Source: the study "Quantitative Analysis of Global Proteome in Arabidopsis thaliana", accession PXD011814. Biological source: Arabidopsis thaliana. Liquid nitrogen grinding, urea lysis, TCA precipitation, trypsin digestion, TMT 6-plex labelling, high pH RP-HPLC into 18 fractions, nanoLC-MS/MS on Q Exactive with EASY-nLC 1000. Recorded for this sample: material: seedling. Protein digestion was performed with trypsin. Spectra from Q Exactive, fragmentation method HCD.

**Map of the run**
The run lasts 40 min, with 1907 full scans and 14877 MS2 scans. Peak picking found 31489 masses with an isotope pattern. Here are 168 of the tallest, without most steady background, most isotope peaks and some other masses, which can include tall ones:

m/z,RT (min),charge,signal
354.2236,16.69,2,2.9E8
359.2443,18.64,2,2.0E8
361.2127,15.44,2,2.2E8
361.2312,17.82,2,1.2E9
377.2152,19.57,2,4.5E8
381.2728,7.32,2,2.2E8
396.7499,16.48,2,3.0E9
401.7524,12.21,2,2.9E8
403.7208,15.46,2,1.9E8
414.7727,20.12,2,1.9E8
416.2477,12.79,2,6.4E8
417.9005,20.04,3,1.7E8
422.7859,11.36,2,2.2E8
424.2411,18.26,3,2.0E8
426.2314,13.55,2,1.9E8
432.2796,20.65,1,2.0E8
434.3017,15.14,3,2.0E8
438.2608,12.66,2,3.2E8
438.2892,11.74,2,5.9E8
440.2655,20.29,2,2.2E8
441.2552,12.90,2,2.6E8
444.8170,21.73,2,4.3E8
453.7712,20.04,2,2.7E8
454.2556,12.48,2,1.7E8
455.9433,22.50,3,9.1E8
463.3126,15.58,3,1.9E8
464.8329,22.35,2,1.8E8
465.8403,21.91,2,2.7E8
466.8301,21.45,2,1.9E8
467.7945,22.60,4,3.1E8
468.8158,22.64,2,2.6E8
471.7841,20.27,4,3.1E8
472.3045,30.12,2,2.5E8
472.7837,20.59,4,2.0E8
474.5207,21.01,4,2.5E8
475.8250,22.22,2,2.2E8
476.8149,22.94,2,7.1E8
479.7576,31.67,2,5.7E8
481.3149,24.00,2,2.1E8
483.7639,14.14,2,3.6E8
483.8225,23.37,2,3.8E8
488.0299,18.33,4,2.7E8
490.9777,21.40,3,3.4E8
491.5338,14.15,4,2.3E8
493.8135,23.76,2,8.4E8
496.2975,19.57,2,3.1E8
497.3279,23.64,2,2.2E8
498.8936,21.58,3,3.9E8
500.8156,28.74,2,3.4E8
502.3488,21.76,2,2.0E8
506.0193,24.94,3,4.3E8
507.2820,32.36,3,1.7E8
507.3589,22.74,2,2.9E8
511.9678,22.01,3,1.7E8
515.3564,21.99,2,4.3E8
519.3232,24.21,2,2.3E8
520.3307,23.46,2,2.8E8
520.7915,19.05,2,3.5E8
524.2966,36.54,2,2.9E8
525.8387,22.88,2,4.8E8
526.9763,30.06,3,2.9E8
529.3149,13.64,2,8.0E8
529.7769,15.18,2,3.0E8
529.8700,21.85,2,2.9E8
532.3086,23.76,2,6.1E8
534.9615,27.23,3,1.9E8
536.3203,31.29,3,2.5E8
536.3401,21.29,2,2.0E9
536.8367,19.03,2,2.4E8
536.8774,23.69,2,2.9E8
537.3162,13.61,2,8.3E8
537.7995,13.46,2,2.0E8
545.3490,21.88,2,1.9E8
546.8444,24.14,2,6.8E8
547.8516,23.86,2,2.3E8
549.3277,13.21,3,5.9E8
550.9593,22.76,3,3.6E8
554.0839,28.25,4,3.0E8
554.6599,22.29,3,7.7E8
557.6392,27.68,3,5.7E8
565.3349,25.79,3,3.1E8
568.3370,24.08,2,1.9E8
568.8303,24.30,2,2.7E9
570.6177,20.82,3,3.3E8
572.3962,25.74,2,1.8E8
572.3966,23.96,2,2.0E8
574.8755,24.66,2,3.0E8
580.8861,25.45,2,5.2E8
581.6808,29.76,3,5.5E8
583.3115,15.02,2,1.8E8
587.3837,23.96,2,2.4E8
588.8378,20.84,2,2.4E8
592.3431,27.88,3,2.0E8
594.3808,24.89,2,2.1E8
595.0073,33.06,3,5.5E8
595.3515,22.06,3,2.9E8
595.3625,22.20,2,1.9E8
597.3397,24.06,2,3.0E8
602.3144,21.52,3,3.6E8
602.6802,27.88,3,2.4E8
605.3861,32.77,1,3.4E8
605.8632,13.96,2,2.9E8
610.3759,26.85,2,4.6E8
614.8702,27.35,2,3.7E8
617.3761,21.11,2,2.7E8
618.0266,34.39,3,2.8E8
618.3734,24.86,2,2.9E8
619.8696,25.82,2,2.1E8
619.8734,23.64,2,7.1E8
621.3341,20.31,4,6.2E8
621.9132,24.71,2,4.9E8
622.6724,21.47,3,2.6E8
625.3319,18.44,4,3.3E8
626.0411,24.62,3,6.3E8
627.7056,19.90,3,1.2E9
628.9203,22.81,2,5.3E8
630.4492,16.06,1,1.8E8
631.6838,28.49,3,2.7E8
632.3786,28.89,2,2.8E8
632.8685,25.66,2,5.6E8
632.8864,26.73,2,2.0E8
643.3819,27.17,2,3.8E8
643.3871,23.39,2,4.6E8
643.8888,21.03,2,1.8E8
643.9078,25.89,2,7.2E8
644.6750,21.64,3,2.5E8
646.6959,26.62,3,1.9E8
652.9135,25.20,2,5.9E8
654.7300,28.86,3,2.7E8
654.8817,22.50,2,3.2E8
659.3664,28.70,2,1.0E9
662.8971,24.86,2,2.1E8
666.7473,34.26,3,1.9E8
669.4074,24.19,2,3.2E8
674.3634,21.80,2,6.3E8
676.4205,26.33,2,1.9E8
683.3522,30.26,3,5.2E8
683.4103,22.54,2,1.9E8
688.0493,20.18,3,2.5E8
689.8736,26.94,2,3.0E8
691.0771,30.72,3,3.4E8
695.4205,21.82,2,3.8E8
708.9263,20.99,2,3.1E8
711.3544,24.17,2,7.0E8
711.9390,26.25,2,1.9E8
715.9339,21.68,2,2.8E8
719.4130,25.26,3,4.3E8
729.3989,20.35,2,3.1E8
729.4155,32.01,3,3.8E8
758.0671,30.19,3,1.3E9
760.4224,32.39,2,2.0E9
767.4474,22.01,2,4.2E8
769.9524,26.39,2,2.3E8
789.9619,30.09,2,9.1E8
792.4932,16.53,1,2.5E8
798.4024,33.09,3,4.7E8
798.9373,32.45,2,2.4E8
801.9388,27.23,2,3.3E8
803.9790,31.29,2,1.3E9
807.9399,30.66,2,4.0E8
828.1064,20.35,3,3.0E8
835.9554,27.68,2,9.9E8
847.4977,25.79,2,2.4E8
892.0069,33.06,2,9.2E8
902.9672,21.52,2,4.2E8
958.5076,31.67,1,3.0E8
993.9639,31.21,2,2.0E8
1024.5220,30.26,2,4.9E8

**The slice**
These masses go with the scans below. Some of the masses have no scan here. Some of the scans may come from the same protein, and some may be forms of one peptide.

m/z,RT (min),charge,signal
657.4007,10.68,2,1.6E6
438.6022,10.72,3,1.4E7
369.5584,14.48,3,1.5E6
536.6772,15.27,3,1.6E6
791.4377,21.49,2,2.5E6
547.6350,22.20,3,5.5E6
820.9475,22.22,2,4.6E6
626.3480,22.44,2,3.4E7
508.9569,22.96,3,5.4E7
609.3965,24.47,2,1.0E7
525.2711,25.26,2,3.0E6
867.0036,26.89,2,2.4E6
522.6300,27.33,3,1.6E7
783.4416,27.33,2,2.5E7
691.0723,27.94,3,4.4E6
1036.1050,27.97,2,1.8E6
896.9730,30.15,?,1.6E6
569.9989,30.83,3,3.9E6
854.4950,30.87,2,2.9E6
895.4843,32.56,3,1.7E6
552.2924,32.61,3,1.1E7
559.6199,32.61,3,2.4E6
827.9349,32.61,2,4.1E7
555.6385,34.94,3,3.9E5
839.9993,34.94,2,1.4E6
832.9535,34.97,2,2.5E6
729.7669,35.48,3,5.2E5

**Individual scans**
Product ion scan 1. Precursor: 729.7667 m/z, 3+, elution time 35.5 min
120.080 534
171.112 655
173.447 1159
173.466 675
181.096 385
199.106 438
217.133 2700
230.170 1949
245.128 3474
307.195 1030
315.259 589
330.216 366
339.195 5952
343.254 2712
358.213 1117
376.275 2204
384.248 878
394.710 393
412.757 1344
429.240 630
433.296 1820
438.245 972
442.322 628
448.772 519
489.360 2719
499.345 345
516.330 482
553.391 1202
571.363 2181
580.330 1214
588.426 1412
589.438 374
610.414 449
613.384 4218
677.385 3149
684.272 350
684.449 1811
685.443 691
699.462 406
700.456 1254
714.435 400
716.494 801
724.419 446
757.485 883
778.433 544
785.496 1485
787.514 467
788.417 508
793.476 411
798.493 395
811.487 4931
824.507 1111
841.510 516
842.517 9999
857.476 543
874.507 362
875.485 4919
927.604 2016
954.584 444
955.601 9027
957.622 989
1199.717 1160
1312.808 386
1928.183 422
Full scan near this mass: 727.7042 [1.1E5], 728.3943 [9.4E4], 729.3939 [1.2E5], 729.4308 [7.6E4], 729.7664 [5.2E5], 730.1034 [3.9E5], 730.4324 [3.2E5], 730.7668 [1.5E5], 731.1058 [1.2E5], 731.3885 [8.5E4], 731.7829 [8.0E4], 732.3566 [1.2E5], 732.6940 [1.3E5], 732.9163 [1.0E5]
Rank 1: (+229.16)-LVEITGIPFLPTPM(+15.99)GK(+229.16) (confident, 99%)
From: 2-hydroxyacyl-CoA lyase (HACL, Q9LF46)
Fragment assignments:
376.275 → y1 +K(+229.16)
433.296 → y2 +G
580.330 → y3 +M(+15.99)
677.385 → y4 +P
339.195 → y4(2+)
778.433 → y5 +T
875.485 → y6 +P
438.245 → y6(2+)
343.254 → b1 +(+229.16)-L
442.322 → b2 +V
571.363 → b3 +E
684.449 → b4 +I
785.496 → b5 +T
842.517 → b6 +G
955.601 → b7 +I
1199.717 → b9 +PF
1312.808 → b10 +L
516.330 → y3-CH4SO
613.384 → y4-CH4SO
307.195 → y4-CH4SO(2+)
714.435 → y5-CH4SO
811.487 → y6-CH4SO
857.476 → y6-H2O
429.240 → y6-H2O(2+)
824.507 → b6-H2O
315.259 → a1
927.604 → a7
171.112 → internal-GI
181.096 → internal-PT-H2O
199.106 → internal-PT
217.133 → internal-PF-CO
245.128 → internal-PF
358.213 → internal-IPF
120.080 → imm. F
230.170 → tag ion

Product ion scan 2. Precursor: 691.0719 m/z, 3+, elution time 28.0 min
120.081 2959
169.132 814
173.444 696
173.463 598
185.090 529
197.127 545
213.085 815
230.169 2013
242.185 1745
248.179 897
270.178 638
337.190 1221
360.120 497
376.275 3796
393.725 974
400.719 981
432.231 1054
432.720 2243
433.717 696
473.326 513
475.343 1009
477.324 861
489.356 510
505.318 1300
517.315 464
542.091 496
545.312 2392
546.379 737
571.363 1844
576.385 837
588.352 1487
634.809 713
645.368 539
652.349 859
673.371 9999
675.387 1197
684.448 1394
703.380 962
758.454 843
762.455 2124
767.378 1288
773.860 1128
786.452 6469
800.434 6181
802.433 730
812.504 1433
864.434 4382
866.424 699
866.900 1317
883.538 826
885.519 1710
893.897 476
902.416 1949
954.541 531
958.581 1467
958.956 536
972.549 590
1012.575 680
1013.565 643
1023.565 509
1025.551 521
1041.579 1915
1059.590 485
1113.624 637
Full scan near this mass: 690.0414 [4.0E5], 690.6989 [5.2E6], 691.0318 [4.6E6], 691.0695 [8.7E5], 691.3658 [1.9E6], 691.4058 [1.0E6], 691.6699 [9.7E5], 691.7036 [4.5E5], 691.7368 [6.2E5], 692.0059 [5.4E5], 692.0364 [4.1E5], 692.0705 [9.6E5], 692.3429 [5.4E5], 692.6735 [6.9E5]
Rank 1: (+229.16)-VIEIQAETPVSEAVK(+229.16) (confident, 99%)
From: SNF1-related protein kinase regulatory subunit gamma-1-like (CBSCBS2, Q9CAR3)
Fragment assignments:
376.275 → y1 +K(+229.16)
475.343 → y2 +V
546.379 → y3 +A
762.455 → y5 +SE
958.581 → y7 +PV
571.363 → b3 +(+229.16)-VIE
684.448 → b4 +I
812.504 → b5 +Q
883.538 → b6 +A
1012.575 → b7 +E
1113.624 → b8 +T
230.169 → tag ion
Probable co-eluting peptide: (+229.16)-DSIQIVSSFPDM(+15.99)EK(+229.16), 3+, precursor 690.70. Ions: b2 432.231, y2 505.318, b3 545.312, y3 652.349, b4 673.371, y4 767.378, b5 786.452, y5 864.434, b6 885.519, b7 972.549, b8 1059.590

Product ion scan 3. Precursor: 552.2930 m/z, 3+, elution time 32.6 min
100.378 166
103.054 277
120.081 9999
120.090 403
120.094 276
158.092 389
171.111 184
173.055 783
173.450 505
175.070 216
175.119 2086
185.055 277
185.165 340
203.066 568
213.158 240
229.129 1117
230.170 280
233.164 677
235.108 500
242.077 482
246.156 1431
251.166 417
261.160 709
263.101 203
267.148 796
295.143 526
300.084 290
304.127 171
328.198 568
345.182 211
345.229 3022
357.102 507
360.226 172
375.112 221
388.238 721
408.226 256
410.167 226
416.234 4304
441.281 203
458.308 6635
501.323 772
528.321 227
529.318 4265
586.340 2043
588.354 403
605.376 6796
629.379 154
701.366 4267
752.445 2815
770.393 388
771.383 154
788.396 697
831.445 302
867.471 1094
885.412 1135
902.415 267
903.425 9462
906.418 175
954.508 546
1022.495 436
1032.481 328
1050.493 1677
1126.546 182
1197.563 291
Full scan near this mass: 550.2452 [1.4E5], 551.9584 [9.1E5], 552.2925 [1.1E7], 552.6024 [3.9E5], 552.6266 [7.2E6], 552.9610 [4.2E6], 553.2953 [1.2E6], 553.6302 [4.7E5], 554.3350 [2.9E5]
Rank 1: (+229.16)-DAIGDSDFFLVAR (confident, 99%)
From: Carboxyvinyl-carboxyphosphonate phosphorylmutase, chloroplastic (At1g77060, O49290)
Fragment assignments:
175.119 → y1 +R
246.156 → y2 +A
458.308 → y4 +LV
605.376 → y5 +F
752.445 → y6 +F
867.471 → y7 +D
954.508 → y8 +S
1126.546 → y10 +GD
416.234 → b2 +(+229.16)-DA
529.318 → b3 +I
586.340 → b4 +G
701.366 → b5 +D
788.396 → b6 +S
903.425 → b7 +D
1050.493 → b8 +F
1197.563 → b9 +F
158.092 → y1-NH3
229.129 → y2-NH3
328.198 → y3-NH3
441.281 → y4-NH3
588.354 → y5-NH3
770.393 → b6-H2O
885.412 → b7-H2O
1032.481 → b8-H2O
388.238 → a2
501.323 → a3
1022.495 → a8
171.111 → internal-IG
173.055 → internal-GD
175.070 → internal-DS-CO
185.055 → internal-DS-H2O
185.165 → internal-LV-CO
203.066 → internal-DS
213.158 → internal-LV
233.164 → internal-FL-CO
235.108 → internal-DF-CO
261.160 → internal-FL
263.101 → internal-DF
267.148 → internal-FF-CO
295.143 → internal-FF
360.226 → internal-FLV
375.112 → internal-GDSD
408.226 → internal-FFL
410.167 → internal-DFF
120.081 → imm. F
230.170 → tag ion

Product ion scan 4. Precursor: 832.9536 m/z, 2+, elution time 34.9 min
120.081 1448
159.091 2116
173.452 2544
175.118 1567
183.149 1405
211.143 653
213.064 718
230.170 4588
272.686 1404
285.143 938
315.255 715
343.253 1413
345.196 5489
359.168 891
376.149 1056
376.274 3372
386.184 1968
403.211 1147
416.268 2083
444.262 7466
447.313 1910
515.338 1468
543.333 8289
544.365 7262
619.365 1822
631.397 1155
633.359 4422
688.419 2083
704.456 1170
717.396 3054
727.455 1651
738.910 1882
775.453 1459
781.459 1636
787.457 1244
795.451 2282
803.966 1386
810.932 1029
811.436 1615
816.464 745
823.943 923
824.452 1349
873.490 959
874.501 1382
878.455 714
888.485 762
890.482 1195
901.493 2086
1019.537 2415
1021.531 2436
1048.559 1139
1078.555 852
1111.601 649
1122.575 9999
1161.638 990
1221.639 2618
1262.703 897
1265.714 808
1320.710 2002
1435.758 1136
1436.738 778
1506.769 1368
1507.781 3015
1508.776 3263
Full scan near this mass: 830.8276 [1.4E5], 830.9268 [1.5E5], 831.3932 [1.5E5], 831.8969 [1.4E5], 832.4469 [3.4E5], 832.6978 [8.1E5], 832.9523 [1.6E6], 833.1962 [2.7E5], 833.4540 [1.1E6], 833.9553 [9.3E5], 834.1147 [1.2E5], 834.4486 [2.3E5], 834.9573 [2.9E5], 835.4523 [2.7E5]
Rank 1: (+229.16)-DVVPFNFLTPMR (confident, 99%)
From: 2-hydroxyacyl-CoA lyase (HACL, Q9LF46)
Fragment assignments:
175.118 → y1 +R
403.211 → y3 +PM
878.455 → y7
1122.575 → y9 +PF
1221.639 → y10 +V
1320.710 → y11 +V
345.196 → b1 +(+229.16)-D
444.262 → b2 +V
543.333 → b3 +V
787.457 → b5 +PF
901.493 → b6 +N
1048.559 → b7 +F
1161.638 → b8 +L
1262.703 → b9 +T
386.184 → y3-NH3
416.268 → a2
515.338 → a3
823.943 → parent-H2O(2+)
824.452 → parent-NH3(2+)
359.168 → internal-PFN
120.081 → imm. F
230.170 → tag ion

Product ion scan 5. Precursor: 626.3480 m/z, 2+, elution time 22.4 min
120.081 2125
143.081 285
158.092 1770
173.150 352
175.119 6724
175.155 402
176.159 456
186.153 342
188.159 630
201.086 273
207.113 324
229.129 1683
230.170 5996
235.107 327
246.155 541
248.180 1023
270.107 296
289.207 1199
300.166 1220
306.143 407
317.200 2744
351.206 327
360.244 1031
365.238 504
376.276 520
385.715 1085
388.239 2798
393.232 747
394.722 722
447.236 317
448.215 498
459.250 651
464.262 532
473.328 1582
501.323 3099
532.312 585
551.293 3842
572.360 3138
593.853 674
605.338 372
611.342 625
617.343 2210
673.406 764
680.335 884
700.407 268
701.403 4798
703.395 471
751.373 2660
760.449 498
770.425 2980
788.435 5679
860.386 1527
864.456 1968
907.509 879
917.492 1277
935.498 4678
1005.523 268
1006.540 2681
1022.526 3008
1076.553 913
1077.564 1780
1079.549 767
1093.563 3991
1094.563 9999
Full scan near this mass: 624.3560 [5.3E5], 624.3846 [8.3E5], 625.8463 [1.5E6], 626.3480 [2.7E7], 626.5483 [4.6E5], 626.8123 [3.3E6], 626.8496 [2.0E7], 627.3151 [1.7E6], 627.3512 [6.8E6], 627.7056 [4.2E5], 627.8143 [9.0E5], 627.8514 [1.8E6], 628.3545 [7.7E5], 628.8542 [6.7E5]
Rank 1: (+229.16)-SALAESFAAR (confident, 99%)
From: 2-hydroxyacyl-CoA lyase (HACL, Q9LF46)
Fragment assignments:
175.119 → y1 +R
246.155 → y2 +A
464.262 → y4 +FA
551.293 → y5 +S
680.335 → y6 +E
751.373 → y7 +A
864.456 → y8 +L
317.200 → b1 +(+229.16)-S
388.239 → b2 +A
501.323 → b3 +L
572.360 → b4 +A
701.403 → b5 +E
788.435 → b6 +S
935.498 → b7 +F
1006.540 → b8 +A
158.092 → y1-NH3
229.129 → y2-NH3
300.166 → y3-NH3
447.236 → y4-NH3
459.250 → y9-H2O(2+)
770.425 → b6-H2O
917.492 → b7-H2O
289.207 → a1
360.244 → a2
473.328 → a3
673.406 → a5
907.509 → a7
617.343 → parent-H2O(2+)
143.081 → internal-AA
201.086 → internal-AE
207.113 → internal-SF-CO
235.107 → internal-SF
306.143 → internal-SFA
120.081 → imm. F
230.170 → tag ion

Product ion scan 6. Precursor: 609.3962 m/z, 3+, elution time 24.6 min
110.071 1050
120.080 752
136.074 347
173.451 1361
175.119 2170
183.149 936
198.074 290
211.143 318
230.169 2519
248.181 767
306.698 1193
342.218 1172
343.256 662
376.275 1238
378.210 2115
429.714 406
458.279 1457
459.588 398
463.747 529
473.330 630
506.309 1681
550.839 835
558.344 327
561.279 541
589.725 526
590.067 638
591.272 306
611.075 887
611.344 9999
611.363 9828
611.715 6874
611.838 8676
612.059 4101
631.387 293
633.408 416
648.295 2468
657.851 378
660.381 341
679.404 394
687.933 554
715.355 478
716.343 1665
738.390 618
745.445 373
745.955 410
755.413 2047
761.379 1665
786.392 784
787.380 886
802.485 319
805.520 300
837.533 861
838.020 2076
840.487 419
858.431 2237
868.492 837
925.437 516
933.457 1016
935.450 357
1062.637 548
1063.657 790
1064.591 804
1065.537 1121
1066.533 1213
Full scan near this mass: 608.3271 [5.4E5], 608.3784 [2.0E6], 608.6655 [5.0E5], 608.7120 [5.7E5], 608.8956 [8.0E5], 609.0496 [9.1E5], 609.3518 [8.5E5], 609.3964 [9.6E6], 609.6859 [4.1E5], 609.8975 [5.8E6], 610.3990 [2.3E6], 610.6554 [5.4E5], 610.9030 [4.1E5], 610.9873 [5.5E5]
Rank 1: unassigned

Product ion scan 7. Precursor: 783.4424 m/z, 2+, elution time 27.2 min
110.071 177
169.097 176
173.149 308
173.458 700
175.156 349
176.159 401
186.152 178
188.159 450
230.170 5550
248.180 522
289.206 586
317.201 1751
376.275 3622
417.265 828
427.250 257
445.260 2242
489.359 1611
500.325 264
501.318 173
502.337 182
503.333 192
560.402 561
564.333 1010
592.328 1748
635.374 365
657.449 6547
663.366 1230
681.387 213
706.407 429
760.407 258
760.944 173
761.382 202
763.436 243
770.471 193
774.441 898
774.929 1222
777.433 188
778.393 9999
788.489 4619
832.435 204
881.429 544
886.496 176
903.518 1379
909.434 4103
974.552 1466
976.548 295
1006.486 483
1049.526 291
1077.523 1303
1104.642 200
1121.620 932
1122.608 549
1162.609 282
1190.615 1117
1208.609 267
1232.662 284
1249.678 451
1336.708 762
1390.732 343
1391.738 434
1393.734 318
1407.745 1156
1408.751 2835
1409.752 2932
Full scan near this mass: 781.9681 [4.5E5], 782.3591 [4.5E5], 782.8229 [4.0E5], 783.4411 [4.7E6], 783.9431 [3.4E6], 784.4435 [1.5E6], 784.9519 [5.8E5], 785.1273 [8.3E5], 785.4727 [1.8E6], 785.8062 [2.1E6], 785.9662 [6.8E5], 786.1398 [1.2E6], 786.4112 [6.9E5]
Rank 1: (+229.16)-SQFADMPALK(+229.16) (confident, 99%)
From: Peptidyl-prolyl cis-trans isomerase FKBP19, chloroplastic (FKBP19, Q9LYR5)
Fragment assignments:
376.275 → y1 +K(+229.16)
489.359 → y2 +L
560.402 → y3 +A
657.449 → y4 +P
788.489 → y5 +M
903.518 → y6 +D
974.552 → y7 +A
1121.620 → y8 +F
1249.678 → y9 +Q
317.201 → b1 +(+229.16)-S
445.260 → b2 +Q
592.328 → b3 +F
663.366 → b4 +A
778.393 → b5 +D
909.434 → b6 +M
1006.486 → b7 +P
1077.523 → b8 +A
1190.615 → b9 +L
886.496 → y6-NH3
1232.662 → y9-NH3
427.250 → b2-H2O
289.206 → a1
417.265 → a2
564.333 → a3
635.374 → a4
1049.526 → a8
1162.609 → a9
774.441 → parent-H2O(2+)
774.929 → parent-NH3(2+)
169.097 → internal-PA
230.170 → tag ion

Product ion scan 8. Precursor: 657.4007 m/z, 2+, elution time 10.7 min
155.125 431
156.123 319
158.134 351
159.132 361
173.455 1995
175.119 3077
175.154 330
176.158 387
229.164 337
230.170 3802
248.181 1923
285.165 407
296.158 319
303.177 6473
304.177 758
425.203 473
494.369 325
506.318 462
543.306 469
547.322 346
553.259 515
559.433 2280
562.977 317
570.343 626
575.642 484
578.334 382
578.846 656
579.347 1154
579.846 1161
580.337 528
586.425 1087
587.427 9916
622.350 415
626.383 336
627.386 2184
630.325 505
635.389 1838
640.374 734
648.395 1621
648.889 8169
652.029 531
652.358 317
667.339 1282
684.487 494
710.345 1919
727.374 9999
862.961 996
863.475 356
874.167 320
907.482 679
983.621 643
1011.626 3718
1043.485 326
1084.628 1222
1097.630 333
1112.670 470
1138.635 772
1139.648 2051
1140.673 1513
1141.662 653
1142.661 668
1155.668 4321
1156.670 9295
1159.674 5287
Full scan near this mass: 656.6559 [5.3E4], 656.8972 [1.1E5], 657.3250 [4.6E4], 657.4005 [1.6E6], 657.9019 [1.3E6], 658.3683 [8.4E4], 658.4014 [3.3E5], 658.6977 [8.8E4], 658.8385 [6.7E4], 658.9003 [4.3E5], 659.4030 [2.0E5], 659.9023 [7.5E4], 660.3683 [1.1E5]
Rank 1: (+229.16)-K(+229.16)PPTEQR (possible, 55%); else something unlisted (possible, 45%)
From: 3-oxoacyl-[acyl-carrier-protein] synthase II, chloroplastic (KAS2, Q9C9P4), if the peptide is right
Fragment assignments:
175.119 → y1 +R
303.177 → y2 +Q
630.325 → y5 +PTE
727.374 → y6 +P
587.427 → b1 +(+229.16)-K(+229.16)
684.487 → b2 +P
1011.626 → b5 +PTE
506.318 → b5(2+)
570.343 → b6(2+) +Q
285.165 → y2-H2O
710.345 → y6-NH3
559.433 → a1
648.395 → parent-H2O(2+)
648.889 → parent-NH3(2+)
425.203 → internal-PPTE
553.259 → internal-PPTEQ
230.170 → tag ion

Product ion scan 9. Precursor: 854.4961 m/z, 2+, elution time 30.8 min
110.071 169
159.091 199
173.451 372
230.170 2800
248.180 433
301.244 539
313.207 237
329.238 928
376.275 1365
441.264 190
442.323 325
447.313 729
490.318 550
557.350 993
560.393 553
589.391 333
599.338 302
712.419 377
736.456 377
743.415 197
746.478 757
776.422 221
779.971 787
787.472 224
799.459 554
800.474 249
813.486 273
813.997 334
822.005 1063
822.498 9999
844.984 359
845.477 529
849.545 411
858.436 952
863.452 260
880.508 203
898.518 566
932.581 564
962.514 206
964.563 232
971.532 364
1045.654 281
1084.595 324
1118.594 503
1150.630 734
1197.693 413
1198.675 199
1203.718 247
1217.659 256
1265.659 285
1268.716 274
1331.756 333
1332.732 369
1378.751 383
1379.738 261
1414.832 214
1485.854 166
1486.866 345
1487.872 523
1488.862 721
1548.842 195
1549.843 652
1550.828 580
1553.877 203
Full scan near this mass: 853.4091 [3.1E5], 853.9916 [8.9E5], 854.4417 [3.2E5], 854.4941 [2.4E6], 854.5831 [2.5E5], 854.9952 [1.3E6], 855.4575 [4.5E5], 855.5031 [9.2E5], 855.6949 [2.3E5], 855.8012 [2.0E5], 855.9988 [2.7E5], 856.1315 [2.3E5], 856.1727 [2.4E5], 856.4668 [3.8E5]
Rank 1: (+229.16)-M(+15.99)QGTLSVWLAK(+229.16) (confident, 98%)
From: NAD(P)H-quinone oxidoreductase subunit J, chloroplastic (ndhJ, P56754)
Fragment assignments:
376.275 → y1 +K(+229.16)
447.313 → y2 +A
560.393 → y3 +L
746.478 → y4 +W
932.581 → y6 +SV
1045.654 → y7 +L
1203.718 → y9 +GT
776.422 → b5
863.452 → b6 +S
962.514 → b7 +V
1332.732 → b10 +WLA
441.264 → b2-CH4SO
599.338 → b4-CH4SO
712.419 → b5-CH4SO
898.518 → b7-CH4SO
1084.595 → b8-CH4SO
1268.716 → b10-CH4SO
822.498 → parent-CH4SO(2+)
845.477 → parent-H2O(2+)
159.091 → imm. W
230.170 → tag ion
Probable co-eluting peptide: (+229.16)-VIDGEDLFVNK(+229.16), 2+, precursor 853.99. Ions: b2 442.323, y2 490.318, b3 557.350, y3 589.391, y4 736.456, b5 743.415, y5 849.545, b6 858.436, y6 964.563, b7 971.532, b8 1118.594, y8 1150.630, b9 1217.659, y9 1265.659, y10 1378.751

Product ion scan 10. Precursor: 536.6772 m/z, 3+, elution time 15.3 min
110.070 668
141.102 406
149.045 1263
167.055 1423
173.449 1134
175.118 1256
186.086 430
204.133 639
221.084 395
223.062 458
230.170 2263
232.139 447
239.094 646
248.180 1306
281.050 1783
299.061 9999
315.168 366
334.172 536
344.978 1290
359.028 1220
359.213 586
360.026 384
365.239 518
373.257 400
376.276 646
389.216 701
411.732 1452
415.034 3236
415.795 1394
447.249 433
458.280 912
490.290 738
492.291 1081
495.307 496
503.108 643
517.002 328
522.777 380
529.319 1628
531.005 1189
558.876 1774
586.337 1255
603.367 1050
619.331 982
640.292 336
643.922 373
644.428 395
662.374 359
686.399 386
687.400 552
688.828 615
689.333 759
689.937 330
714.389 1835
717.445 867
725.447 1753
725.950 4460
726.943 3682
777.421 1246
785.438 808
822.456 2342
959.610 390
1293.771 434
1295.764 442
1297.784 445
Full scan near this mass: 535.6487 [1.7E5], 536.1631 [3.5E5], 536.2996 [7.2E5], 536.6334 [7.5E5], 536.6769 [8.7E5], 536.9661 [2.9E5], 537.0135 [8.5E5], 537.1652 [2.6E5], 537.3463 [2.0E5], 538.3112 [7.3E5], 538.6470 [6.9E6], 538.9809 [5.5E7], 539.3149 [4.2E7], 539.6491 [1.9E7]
Rank 1: unknown

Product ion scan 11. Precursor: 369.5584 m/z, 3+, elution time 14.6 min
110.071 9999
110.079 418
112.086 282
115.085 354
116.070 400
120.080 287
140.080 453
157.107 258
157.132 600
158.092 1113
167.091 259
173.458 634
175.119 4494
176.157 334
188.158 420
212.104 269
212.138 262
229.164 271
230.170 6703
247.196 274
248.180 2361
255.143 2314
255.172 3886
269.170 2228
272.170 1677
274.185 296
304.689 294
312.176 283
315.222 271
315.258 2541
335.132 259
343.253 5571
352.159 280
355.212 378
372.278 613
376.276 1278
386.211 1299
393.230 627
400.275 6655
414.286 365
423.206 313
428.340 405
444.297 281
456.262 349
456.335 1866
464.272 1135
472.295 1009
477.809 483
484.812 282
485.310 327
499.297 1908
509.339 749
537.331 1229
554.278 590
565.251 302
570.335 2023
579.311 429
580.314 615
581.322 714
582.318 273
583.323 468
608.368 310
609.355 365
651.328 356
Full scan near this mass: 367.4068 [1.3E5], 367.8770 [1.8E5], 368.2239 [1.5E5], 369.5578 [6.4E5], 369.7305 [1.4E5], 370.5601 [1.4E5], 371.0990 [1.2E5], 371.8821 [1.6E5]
Rank 1: (+229.16)-IGHALNPR (probable, 95%)
From: Protein high chlorophyll fluorescent 107 (HCF107, Q8RWG2)
Fragment assignments:
175.119 → y1 +R
272.170 → y2 +P
386.211 → y3 +N
499.297 → y4 +L
570.335 → y5 +A
343.253 → b1 +(+229.16)-I
400.275 → b2 +G
537.331 → b3 +H
269.170 → b3(2+)
608.368 → b4 +A
304.689 → b4(2+)
157.107 → y1-H2O
158.092 → y1-NH3
255.143 → y2-NH3
315.258 → a1
372.278 → a2
509.339 → a3
212.104 → internal-NP
110.071 → imm. H
112.086 → imm. R-NH3
230.170 → tag ion

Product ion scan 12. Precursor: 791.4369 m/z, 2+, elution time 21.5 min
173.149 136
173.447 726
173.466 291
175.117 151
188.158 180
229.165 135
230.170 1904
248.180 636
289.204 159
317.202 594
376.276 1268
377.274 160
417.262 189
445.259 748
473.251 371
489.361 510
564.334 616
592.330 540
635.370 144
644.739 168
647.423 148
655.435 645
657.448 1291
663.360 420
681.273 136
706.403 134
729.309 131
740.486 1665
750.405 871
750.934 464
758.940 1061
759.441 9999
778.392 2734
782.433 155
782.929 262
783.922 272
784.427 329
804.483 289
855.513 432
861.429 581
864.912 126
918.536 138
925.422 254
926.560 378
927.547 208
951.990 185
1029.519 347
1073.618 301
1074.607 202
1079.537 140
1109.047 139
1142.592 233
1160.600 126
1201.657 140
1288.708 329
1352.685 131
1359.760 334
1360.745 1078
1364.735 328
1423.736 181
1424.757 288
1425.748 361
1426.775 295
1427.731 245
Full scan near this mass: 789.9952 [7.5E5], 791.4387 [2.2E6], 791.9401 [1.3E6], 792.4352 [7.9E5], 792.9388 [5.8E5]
Against scan 7, the neutral mass is about 15.99 Da heavier. The peaks in common include that scan's b1, b2, b3, b4, b5, y1, y2 and y4. Shifted by that mass: that scan's b6 to 925.422, y5 to 804.483.
Rank 1: (+229.16)-SQFADM(+15.99)PALK(+229.16) (confident, 99%)
From: Peptidyl-prolyl cis-trans isomerase FKBP19, chloroplastic (FKBP19, Q9LYR5)
Fragment assignments:
376.276 → y1 +K(+229.16)
489.361 → y2 +L
657.448 → y4 +PA
804.483 → y5 +M(+15.99)
317.202 → b1 +(+229.16)-S
445.259 → b2 +Q
592.330 → b3 +F
663.360 → b4 +A
778.392 → b5 +D
925.422 → b6 +M(+15.99)
740.486 → y5-CH4SO
855.513 → y6-CH4SO
1073.618 → y8-CH4SO
861.429 → b6-CH4SO
1029.519 → b8-CH4SO
289.204 → a1
417.262 → a2
564.334 → a3
635.370 → a4
759.441 → parent-CH4SO(2+)
782.433 → parent-H2O(2+)
782.929 → parent-NH3(2+)
230.170 → tag ion

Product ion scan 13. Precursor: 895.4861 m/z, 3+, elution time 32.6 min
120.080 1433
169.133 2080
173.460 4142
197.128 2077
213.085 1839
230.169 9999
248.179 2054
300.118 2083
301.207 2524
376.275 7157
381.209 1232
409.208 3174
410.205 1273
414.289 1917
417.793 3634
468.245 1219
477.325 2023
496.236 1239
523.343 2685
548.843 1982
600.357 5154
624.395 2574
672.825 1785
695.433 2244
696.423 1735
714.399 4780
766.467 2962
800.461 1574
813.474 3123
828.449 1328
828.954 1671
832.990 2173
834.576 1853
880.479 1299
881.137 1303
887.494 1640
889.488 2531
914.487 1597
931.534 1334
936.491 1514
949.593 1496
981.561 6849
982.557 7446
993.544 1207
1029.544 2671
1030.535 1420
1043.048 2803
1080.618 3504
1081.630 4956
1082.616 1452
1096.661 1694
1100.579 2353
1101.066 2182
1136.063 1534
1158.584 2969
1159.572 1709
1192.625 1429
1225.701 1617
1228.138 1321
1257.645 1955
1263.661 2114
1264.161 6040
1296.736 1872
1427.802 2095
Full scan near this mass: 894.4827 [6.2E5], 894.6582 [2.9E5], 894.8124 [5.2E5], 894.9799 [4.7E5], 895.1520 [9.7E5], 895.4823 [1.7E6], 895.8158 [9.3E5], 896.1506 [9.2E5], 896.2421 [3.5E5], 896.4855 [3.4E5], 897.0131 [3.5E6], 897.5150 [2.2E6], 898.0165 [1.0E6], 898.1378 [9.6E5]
Rank 1: (+229.16)-ALADGGVTDEVMAEFDK(+229.16)TK(+229.16) (confident, 99%)
From: 3-oxoacyl-[acyl-carrier-protein] synthase II, chloroplastic (KAS2, Q9C9P4)
Fragment assignments:
376.275 → y1 +K(+229.16)
477.325 → y2 +T
834.576 → y3 +K(+229.16)
417.793 → y3(2+)
949.593 → y4 +D
1096.661 → y5 +F
548.843 → y5(2+)
1225.701 → y6 +E
1296.736 → y7 +A
1427.802 → y8 +M
828.449 → y10(2+) +EV
936.491 → y12(2+) +TD
1043.048 → y15(2+) +GGV
1100.579 → y16(2+) +D
1136.063 → y17(2+) +A
1192.625 → y18(2+) +L
301.207 → b1 +(+229.16)-A
414.289 → b2 +L
600.357 → b4 +AD
714.399 → b6 +GG
813.474 → b7 +V
1029.544 → b9 +TD
1158.584 → b10 +E
1257.645 → b11 +V
889.488 → parent-H2O(3+)
120.080 → imm. F
230.169 → tag ion
828.954 → y10(2+) M+1

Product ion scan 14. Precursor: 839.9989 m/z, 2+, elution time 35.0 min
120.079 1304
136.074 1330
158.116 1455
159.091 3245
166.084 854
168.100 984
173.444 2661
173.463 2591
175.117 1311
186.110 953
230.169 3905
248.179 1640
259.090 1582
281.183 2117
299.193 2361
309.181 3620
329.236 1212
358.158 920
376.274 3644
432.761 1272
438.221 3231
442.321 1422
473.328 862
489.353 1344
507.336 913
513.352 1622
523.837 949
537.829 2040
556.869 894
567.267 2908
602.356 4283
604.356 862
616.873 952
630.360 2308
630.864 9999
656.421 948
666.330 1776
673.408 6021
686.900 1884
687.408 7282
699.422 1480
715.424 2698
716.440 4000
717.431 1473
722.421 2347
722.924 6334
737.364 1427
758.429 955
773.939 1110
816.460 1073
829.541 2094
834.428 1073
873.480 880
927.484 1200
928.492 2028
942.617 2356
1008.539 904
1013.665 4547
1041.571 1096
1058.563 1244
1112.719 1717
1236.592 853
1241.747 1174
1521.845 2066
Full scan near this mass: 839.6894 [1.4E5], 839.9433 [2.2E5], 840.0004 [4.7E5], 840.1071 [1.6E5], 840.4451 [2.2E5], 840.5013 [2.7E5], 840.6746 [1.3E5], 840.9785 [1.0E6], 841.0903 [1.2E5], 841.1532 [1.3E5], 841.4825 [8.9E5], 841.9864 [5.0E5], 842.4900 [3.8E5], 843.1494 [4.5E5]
Rank 1: no confident match

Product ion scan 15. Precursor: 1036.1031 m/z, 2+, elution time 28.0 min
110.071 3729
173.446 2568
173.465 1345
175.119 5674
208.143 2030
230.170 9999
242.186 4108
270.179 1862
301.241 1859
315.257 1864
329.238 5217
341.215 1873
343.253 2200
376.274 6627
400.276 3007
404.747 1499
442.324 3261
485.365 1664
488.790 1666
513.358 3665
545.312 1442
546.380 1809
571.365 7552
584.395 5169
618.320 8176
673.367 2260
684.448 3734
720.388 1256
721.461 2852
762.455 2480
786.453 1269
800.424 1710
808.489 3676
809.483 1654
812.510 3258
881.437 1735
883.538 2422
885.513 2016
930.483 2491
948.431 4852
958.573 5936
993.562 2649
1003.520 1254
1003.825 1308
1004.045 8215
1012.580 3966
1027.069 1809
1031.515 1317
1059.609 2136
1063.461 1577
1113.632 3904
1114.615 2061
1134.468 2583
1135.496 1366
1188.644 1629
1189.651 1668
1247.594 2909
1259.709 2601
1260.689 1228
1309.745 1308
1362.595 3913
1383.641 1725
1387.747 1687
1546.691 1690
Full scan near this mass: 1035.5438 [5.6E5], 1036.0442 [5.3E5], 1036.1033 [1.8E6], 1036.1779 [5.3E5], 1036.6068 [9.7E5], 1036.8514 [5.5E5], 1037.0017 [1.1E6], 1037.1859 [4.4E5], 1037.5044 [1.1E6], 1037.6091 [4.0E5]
The same neutral mass as scan 2, in a different charge state and at about the same time. Recurring here: that scan's b5, b6, b7, b8, y1, y3, y5 and y7.
Rank 1: (+229.16)-VIEIQAETPVSEAVK(+229.16) (confident, 99%)
From: SNF1-related protein kinase regulatory subunit gamma-1-like (CBSCBS2, Q9CAR3)
Fragment assignments:
376.274 → y1 +K(+229.16)
546.380 → y3 +AV
762.455 → y5 +SE
958.573 → y7 +PV
1059.609 → y8 +T
1188.644 → y9 +E
1259.709 → y10 +A
1387.747 → y11 +Q
329.238 → b1 +(+229.16)-V
442.324 → b2 +I
571.365 → b3 +E
684.448 → b4 +I
812.510 → b5 +Q
883.538 → b6 +A
1012.580 → b7 +E
1113.632 → b8 +T
1309.745 → b10 +PV
301.241 → a1
230.170 → tag ion
1189.651 → y9 M+1

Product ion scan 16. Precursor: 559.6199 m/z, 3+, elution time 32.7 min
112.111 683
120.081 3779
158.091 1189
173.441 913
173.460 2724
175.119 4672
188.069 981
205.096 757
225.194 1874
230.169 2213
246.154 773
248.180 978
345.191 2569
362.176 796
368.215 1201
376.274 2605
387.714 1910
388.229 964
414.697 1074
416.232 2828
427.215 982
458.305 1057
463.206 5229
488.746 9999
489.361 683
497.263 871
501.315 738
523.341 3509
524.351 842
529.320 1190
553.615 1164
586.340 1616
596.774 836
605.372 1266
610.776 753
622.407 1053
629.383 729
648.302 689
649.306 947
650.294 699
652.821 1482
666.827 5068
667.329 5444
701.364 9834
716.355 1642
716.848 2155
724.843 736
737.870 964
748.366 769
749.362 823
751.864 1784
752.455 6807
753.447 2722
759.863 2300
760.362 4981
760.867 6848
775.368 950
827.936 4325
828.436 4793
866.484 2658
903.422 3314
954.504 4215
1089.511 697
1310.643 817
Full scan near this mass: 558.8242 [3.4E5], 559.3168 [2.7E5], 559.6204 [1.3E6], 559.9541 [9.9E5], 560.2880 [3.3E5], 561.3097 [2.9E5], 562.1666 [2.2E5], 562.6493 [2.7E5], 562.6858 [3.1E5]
Compared with scan 3, this peptide measures about 21.98 Da heavier. Shared peaks include that scan's b3, b4, b5, y1, y2, y4, y5 and y6.
Rank 1: (+229.16)-DAIGDSDFFLVAR with a sodium ion in place of a proton (+21.982 Da) (unlocalised) (probable, 90%)
From: Carboxyvinyl-carboxyphosphonate phosphorylmutase, chloroplastic (At1g77060, O49290)
Fragment assignments:
175.119 → y1 +R
246.154 → y2 +A
458.305 → y4 +LV
605.372 → y5 +F
752.455 → y6 +F
488.746 → y8(2+) +SD(+21.98)
666.827 → y12(2+)
345.191 → b1 +(+229.16)-D
416.232 → b2 +A
529.320 → b3 +I
586.340 → b4 +G
701.364 → b5 +D
158.091 → y1-NH3
368.215 → y6-NH3(2+)
501.315 → a3
553.615 → parent-H2O(3+)
120.081 → imm. F
230.169 → tag ion
667.329 → y12(2+) M+1

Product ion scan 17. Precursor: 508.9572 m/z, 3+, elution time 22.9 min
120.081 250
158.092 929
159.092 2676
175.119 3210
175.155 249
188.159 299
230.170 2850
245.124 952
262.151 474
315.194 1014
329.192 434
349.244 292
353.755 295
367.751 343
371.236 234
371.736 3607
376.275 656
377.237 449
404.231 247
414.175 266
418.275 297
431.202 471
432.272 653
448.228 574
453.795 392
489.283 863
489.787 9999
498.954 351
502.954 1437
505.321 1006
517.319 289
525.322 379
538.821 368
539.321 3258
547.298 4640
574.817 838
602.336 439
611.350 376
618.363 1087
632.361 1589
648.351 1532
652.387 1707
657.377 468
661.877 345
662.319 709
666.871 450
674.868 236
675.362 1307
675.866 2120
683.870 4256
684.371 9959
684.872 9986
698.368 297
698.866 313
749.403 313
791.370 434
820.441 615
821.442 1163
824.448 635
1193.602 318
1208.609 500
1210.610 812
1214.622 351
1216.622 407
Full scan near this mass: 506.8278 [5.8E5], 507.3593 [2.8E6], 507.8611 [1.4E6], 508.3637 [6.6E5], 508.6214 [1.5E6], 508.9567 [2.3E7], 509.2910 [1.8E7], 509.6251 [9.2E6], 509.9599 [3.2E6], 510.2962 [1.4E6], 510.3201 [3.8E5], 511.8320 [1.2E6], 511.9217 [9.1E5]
Rank 1: (+229.16)-FK(+229.16)EDVWSR (confident, 99%)
From: Coproporphyrinogen-III oxidase 1, chloroplastic (CPX1, Q9LR75) (or a close relative)
Fragment assignments:
175.119 → y1 +R
262.151 → y2 +S
448.228 → y3 +W
547.298 → y4 +V
662.319 → y5 +D
791.370 → y6 +E
574.817 → y7(2+) +K(+229.16)
377.237 → b1 +(+229.16)-F
367.751 → b2(2+) +K(+229.16)
432.272 → b3(2+) +E
489.787 → b4(2+) +D
539.321 → b5(2+) +V
632.361 → b6(2+) +W
158.092 → y1-NH3
245.124 → y2-NH3
431.202 → y3-NH3
666.871 → b7-H2O(2+)
349.244 → a1
502.954 → parent-H2O(3+)
602.336 → internal-K(+229.16)ED
120.081 → imm. F
159.092 → imm. W
230.170 → tag ion

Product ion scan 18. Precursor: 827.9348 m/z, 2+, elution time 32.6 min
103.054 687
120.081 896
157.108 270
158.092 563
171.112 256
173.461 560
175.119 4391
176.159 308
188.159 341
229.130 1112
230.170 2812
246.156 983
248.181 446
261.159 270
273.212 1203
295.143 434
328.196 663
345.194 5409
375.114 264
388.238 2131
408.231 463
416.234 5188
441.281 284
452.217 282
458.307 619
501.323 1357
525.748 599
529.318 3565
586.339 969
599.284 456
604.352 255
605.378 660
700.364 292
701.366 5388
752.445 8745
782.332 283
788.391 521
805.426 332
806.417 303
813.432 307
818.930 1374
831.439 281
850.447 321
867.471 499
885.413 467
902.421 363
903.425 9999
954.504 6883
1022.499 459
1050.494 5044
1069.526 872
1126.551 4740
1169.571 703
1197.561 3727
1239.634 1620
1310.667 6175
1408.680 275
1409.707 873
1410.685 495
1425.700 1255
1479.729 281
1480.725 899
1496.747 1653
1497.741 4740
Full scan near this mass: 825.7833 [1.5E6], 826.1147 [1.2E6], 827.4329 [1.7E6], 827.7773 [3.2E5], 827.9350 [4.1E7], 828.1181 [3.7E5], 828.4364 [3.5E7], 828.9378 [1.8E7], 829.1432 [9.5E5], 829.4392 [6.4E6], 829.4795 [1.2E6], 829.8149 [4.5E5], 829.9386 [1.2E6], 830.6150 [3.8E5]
The same neutral mass as scan 3, at another charge and at about the same time. Recurring here: scan 3's y1, y2, y4, y5, y6, y7, y8 and y10.
Rank 1: (+229.16)-DAIGDSDFFLVAR (confident, 99%)
From: Carboxyvinyl-carboxyphosphonate phosphorylmutase, chloroplastic (At1g77060, O49290)
Fragment assignments:
175.119 → y1 +R
246.156 → y2 +A
458.307 → y4 +LV
605.378 → y5 +F
752.445 → y6 +F
867.471 → y7 +D
954.504 → y8 +S
1069.526 → y9 +D
1126.551 → y10 +G
1239.634 → y11 +I
345.194 → b1 +(+229.16)-D
416.234 → b2 +A
529.318 → b3 +I
586.339 → b4 +G
701.366 → b5 +D
788.391 → b6 +S
903.425 → b7 +D
1050.494 → b8 +F
1197.561 → b9 +F
1409.707 → b11 +LV
157.108 → y1-H2O
158.092 → y1-NH3
229.130 → y2-NH3
328.196 → y3-NH3
441.281 → y4-NH3
850.447 → y7-NH3
885.413 → b7-H2O
388.238 → a2
501.323 → a3
1022.499 → a8
1169.571 → a9
818.930 → parent-H2O(2+)
171.112 → internal-IG
261.159 → internal-FL
295.143 → internal-FF
375.114 → internal-GDSD
408.231 → internal-FFL
120.081 → imm. F
230.170 → tag ion

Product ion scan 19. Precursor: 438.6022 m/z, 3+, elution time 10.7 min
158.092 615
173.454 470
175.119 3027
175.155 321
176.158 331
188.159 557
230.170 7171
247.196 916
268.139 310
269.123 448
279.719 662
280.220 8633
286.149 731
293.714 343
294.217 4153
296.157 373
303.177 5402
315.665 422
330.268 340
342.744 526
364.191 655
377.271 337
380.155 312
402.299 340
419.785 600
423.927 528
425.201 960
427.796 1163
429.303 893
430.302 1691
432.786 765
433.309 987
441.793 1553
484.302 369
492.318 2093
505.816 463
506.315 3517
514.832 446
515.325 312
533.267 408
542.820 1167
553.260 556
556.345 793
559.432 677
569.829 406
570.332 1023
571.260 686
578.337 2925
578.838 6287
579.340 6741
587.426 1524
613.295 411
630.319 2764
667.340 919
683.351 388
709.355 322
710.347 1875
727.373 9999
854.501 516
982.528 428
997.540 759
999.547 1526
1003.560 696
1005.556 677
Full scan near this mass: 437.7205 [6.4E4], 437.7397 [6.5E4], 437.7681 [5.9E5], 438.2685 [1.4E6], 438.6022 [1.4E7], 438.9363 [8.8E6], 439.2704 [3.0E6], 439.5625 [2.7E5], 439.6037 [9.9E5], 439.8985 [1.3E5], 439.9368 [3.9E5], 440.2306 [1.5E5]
Rank 1: (+229.16)-K(+229.16)PPTEQR (confident, 99%)
From: 3-oxoacyl-[acyl-carrier-protein] synthase II, chloroplastic (KAS2, Q9C9P4)
Fragment assignments:
175.119 → y1 +R
303.177 → y2 +Q
533.267 → y4 +TE
630.319 → y5 +P
315.665 → y5(2+)
727.373 → y6 +P
364.191 → y6(2+)
587.426 → b1 +(+229.16)-K(+229.16)
294.217 → b1(2+)
342.744 → b2(2+) +P
441.793 → b4(2+) +PT
506.315 → b5(2+) +E
158.092 → y1-NH3
286.149 → y2-NH3
613.295 → y5-NH3
709.355 → y6-H2O
710.347 → y6-NH3
432.786 → b4-H2O(2+)
559.432 → a1
425.201 → internal-PPTE
553.260 → internal-PPTEQ
230.170 → tag ion

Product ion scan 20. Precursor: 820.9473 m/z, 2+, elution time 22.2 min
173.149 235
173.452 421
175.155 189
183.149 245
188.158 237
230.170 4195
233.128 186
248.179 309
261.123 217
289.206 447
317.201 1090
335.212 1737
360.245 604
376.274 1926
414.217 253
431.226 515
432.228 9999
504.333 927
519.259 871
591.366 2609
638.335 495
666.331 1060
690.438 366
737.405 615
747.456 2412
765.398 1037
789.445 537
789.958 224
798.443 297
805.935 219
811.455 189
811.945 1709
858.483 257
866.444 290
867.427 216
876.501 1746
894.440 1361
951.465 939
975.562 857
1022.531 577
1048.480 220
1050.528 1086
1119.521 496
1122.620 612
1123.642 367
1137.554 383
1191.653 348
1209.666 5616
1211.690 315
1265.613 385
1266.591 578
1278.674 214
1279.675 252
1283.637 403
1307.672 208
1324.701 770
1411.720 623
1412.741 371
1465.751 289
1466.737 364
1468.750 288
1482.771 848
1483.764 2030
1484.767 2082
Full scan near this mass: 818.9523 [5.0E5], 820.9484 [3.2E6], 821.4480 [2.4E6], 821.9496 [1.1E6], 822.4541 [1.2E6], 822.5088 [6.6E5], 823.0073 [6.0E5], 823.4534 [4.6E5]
Rank 1: (+229.16)-SN(+0.98)SFVEGVSQK(+229.16) (confident, 99%)
From: V-type proton ATPase subunit C (VHA-C, Q9SDS7)
Fragment assignments:
376.274 → y1 +K(+229.16)
504.333 → y2 +Q
591.366 → y3 +S
690.438 → y4 +V
747.456 → y5 +G
876.501 → y6 +E
975.562 → y7 +V
1209.666 → y9 +SF
1324.701 → y10 +N(+0.98)
317.201 → b1 +(+229.16)-S
432.228 → b2 +N(+0.98)
519.259 → b3 +S
666.331 → b4 +F
765.398 → b5 +V
894.440 → b6 +E
951.465 → b7 +G
1050.528 → b8 +V
1137.554 → b9 +S
1265.613 → b10 +Q
858.483 → y6-H2O
1191.653 → y9-H2O
1307.672 → y10-NH3
414.217 → b2-H2O
289.206 → a1
638.335 → a4
737.405 → a5
866.444 → a6
1022.531 → a8
811.945 → parent-H2O(2+)
230.170 → tag ion

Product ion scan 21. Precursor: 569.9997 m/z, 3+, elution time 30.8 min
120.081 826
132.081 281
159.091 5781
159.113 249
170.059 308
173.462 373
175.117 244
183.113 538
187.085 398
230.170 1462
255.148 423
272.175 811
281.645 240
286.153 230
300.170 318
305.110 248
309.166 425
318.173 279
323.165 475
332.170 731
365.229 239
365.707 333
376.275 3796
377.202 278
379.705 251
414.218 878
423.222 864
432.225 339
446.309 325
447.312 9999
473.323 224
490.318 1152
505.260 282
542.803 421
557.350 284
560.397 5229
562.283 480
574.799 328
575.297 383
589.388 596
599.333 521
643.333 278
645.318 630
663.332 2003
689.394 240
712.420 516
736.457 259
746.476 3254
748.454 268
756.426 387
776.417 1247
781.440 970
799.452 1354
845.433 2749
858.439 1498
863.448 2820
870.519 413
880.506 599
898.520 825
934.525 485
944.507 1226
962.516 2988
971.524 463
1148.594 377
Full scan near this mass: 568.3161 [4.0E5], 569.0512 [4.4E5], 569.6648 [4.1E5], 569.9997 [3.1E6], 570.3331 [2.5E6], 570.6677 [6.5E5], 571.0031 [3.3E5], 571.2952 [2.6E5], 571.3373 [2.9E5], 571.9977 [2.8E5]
The same neutral mass as scan 9, in a different charge state and at about the same time. Shared peaks include that scan's b5, b6, b7, y1, y2, y3 and y4.
Rank 1: (+229.16)-M(+15.99)QGTLSVWLAK(+229.16) (confident, 99%)
From: NAD(P)H-quinone oxidoreductase subunit J, chloroplastic (ndhJ, P56754)
Fragment assignments:
376.275 → y1 +K(+229.16)
447.312 → y2 +A
560.397 → y3 +L
746.476 → y4 +W
377.202 → b1 +(+229.16)-M(+15.99)
505.260 → b2 +Q
562.283 → b3 +G
663.332 → b4 +T
776.417 → b5 +L
863.448 → b6 +S
962.516 → b7 +V
1148.594 → b8 +W
365.229 → y4-NH3(2+)
599.333 → b4-CH4SO
645.318 → b4-H2O
712.420 → b5-CH4SO
799.452 → b6-CH4SO
845.433 → b6-H2O
898.520 → b7-CH4SO
944.507 → b7-H2O
934.525 → a7
272.175 → internal-WL-CO
286.153 → internal-VW
300.170 → internal-WL
159.091 → imm. W
230.170 → tag ion
Probable co-eluting peptide: (+229.16)-VIDGEDLFVNK(+229.16), 3+, precursor 569.66. Ions: y2 490.318, b3 557.350, y3 589.388, y4 736.457, b6 858.439, b7 971.524

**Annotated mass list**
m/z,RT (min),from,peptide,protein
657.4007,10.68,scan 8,(+229.16)-K(+229.16)PPTEQR (uncertain),"KAS2, if the peptide is right"
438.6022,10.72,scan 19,(+229.16)-K(+229.16)PPTEQR,KAS2
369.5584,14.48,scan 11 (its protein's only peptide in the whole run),(+229.16)-IGHALNPR,HCF107 (rests on one peptide)
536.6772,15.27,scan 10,unlabelled,-
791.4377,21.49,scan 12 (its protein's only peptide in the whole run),(+229.16)-SQFADM(+15.99)PALK(+229.16),FKBP19 (rests on one peptide)
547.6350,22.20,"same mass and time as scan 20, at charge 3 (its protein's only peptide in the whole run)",(+229.16)-SN(+0.98)SFVEGVSQK(+229.16),VHA-C (rests on one peptide)
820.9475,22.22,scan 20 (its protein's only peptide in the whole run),(+229.16)-SN(+0.98)SFVEGVSQK(+229.16),VHA-C (rests on one peptide)
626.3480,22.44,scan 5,(+229.16)-SALAESFAAR,HACL
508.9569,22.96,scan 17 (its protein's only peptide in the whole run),(+229.16)-FK(+229.16)EDVWSR,CPX1 (or a close relative) (rests on one peptide)
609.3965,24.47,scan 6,unlabelled,-
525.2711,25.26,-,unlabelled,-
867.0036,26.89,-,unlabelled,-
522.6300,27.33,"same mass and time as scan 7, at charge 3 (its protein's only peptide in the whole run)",(+229.16)-SQFADMPALK(+229.16),FKBP19 (rests on one peptide)
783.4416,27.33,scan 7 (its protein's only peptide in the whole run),(+229.16)-SQFADMPALK(+229.16),FKBP19 (rests on one peptide)
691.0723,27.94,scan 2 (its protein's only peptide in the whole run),(+229.16)-VIEIQAETPVSEAVK(+229.16),CBSCBS2 (rests on one peptide)
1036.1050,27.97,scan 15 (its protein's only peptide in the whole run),(+229.16)-VIEIQAETPVSEAVK(+229.16),CBSCBS2 (rests on one peptide)
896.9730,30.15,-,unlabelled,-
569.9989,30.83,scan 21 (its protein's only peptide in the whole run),(+229.16)-M(+15.99)QGTLSVWLAK(+229.16),ndhJ (rests on one peptide)
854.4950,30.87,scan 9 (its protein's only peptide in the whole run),(+229.16)-M(+15.99)QGTLSVWLAK(+229.16),ndhJ (rests on one peptide)
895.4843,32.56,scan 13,(+229.16)-ALADGGVTDEVMAEFDK(+229.16)TK(+229.16),KAS2
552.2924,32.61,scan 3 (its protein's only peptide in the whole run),(+229.16)-DAIGDSDFFLVAR,At1g77060 (rests on one peptide)
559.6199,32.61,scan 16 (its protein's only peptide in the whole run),(+229.16)-DAIGDSDFFLVAR with a sodium ion in place of a proton (+21.982 Da); the site is not settled,At1g77060 (rests on one peptide)
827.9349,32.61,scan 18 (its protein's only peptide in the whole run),(+229.16)-DAIGDSDFFLVAR,At1g77060 (rests on one peptide)
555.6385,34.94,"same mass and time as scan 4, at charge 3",(+229.16)-DVVPFNFLTPMR,HACL
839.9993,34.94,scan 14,unlabelled,-
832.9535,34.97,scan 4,(+229.16)-DVVPFNFLTPMR,HACL
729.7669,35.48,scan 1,(+229.16)-LVEITGIPFLPTPM(+15.99)GK(+229.16),HACL

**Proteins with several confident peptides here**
- Scans 1, 4 and 5: 3 peptides of 2-hydroxyacyl-CoA lyase (HACL, Q9LF46). These scans cover residues 239-254, 373-384 and 539-548 of its 572 residues.
- Scans 13 and 19: 2 peptides of 3-oxoacyl-[acyl-carrier-protein] synthase II, chloroplastic (KAS2, Q9C9P4). These scans cover residues 124-130 and 211-229 of its 541 residues. Scan 8 may belong here too.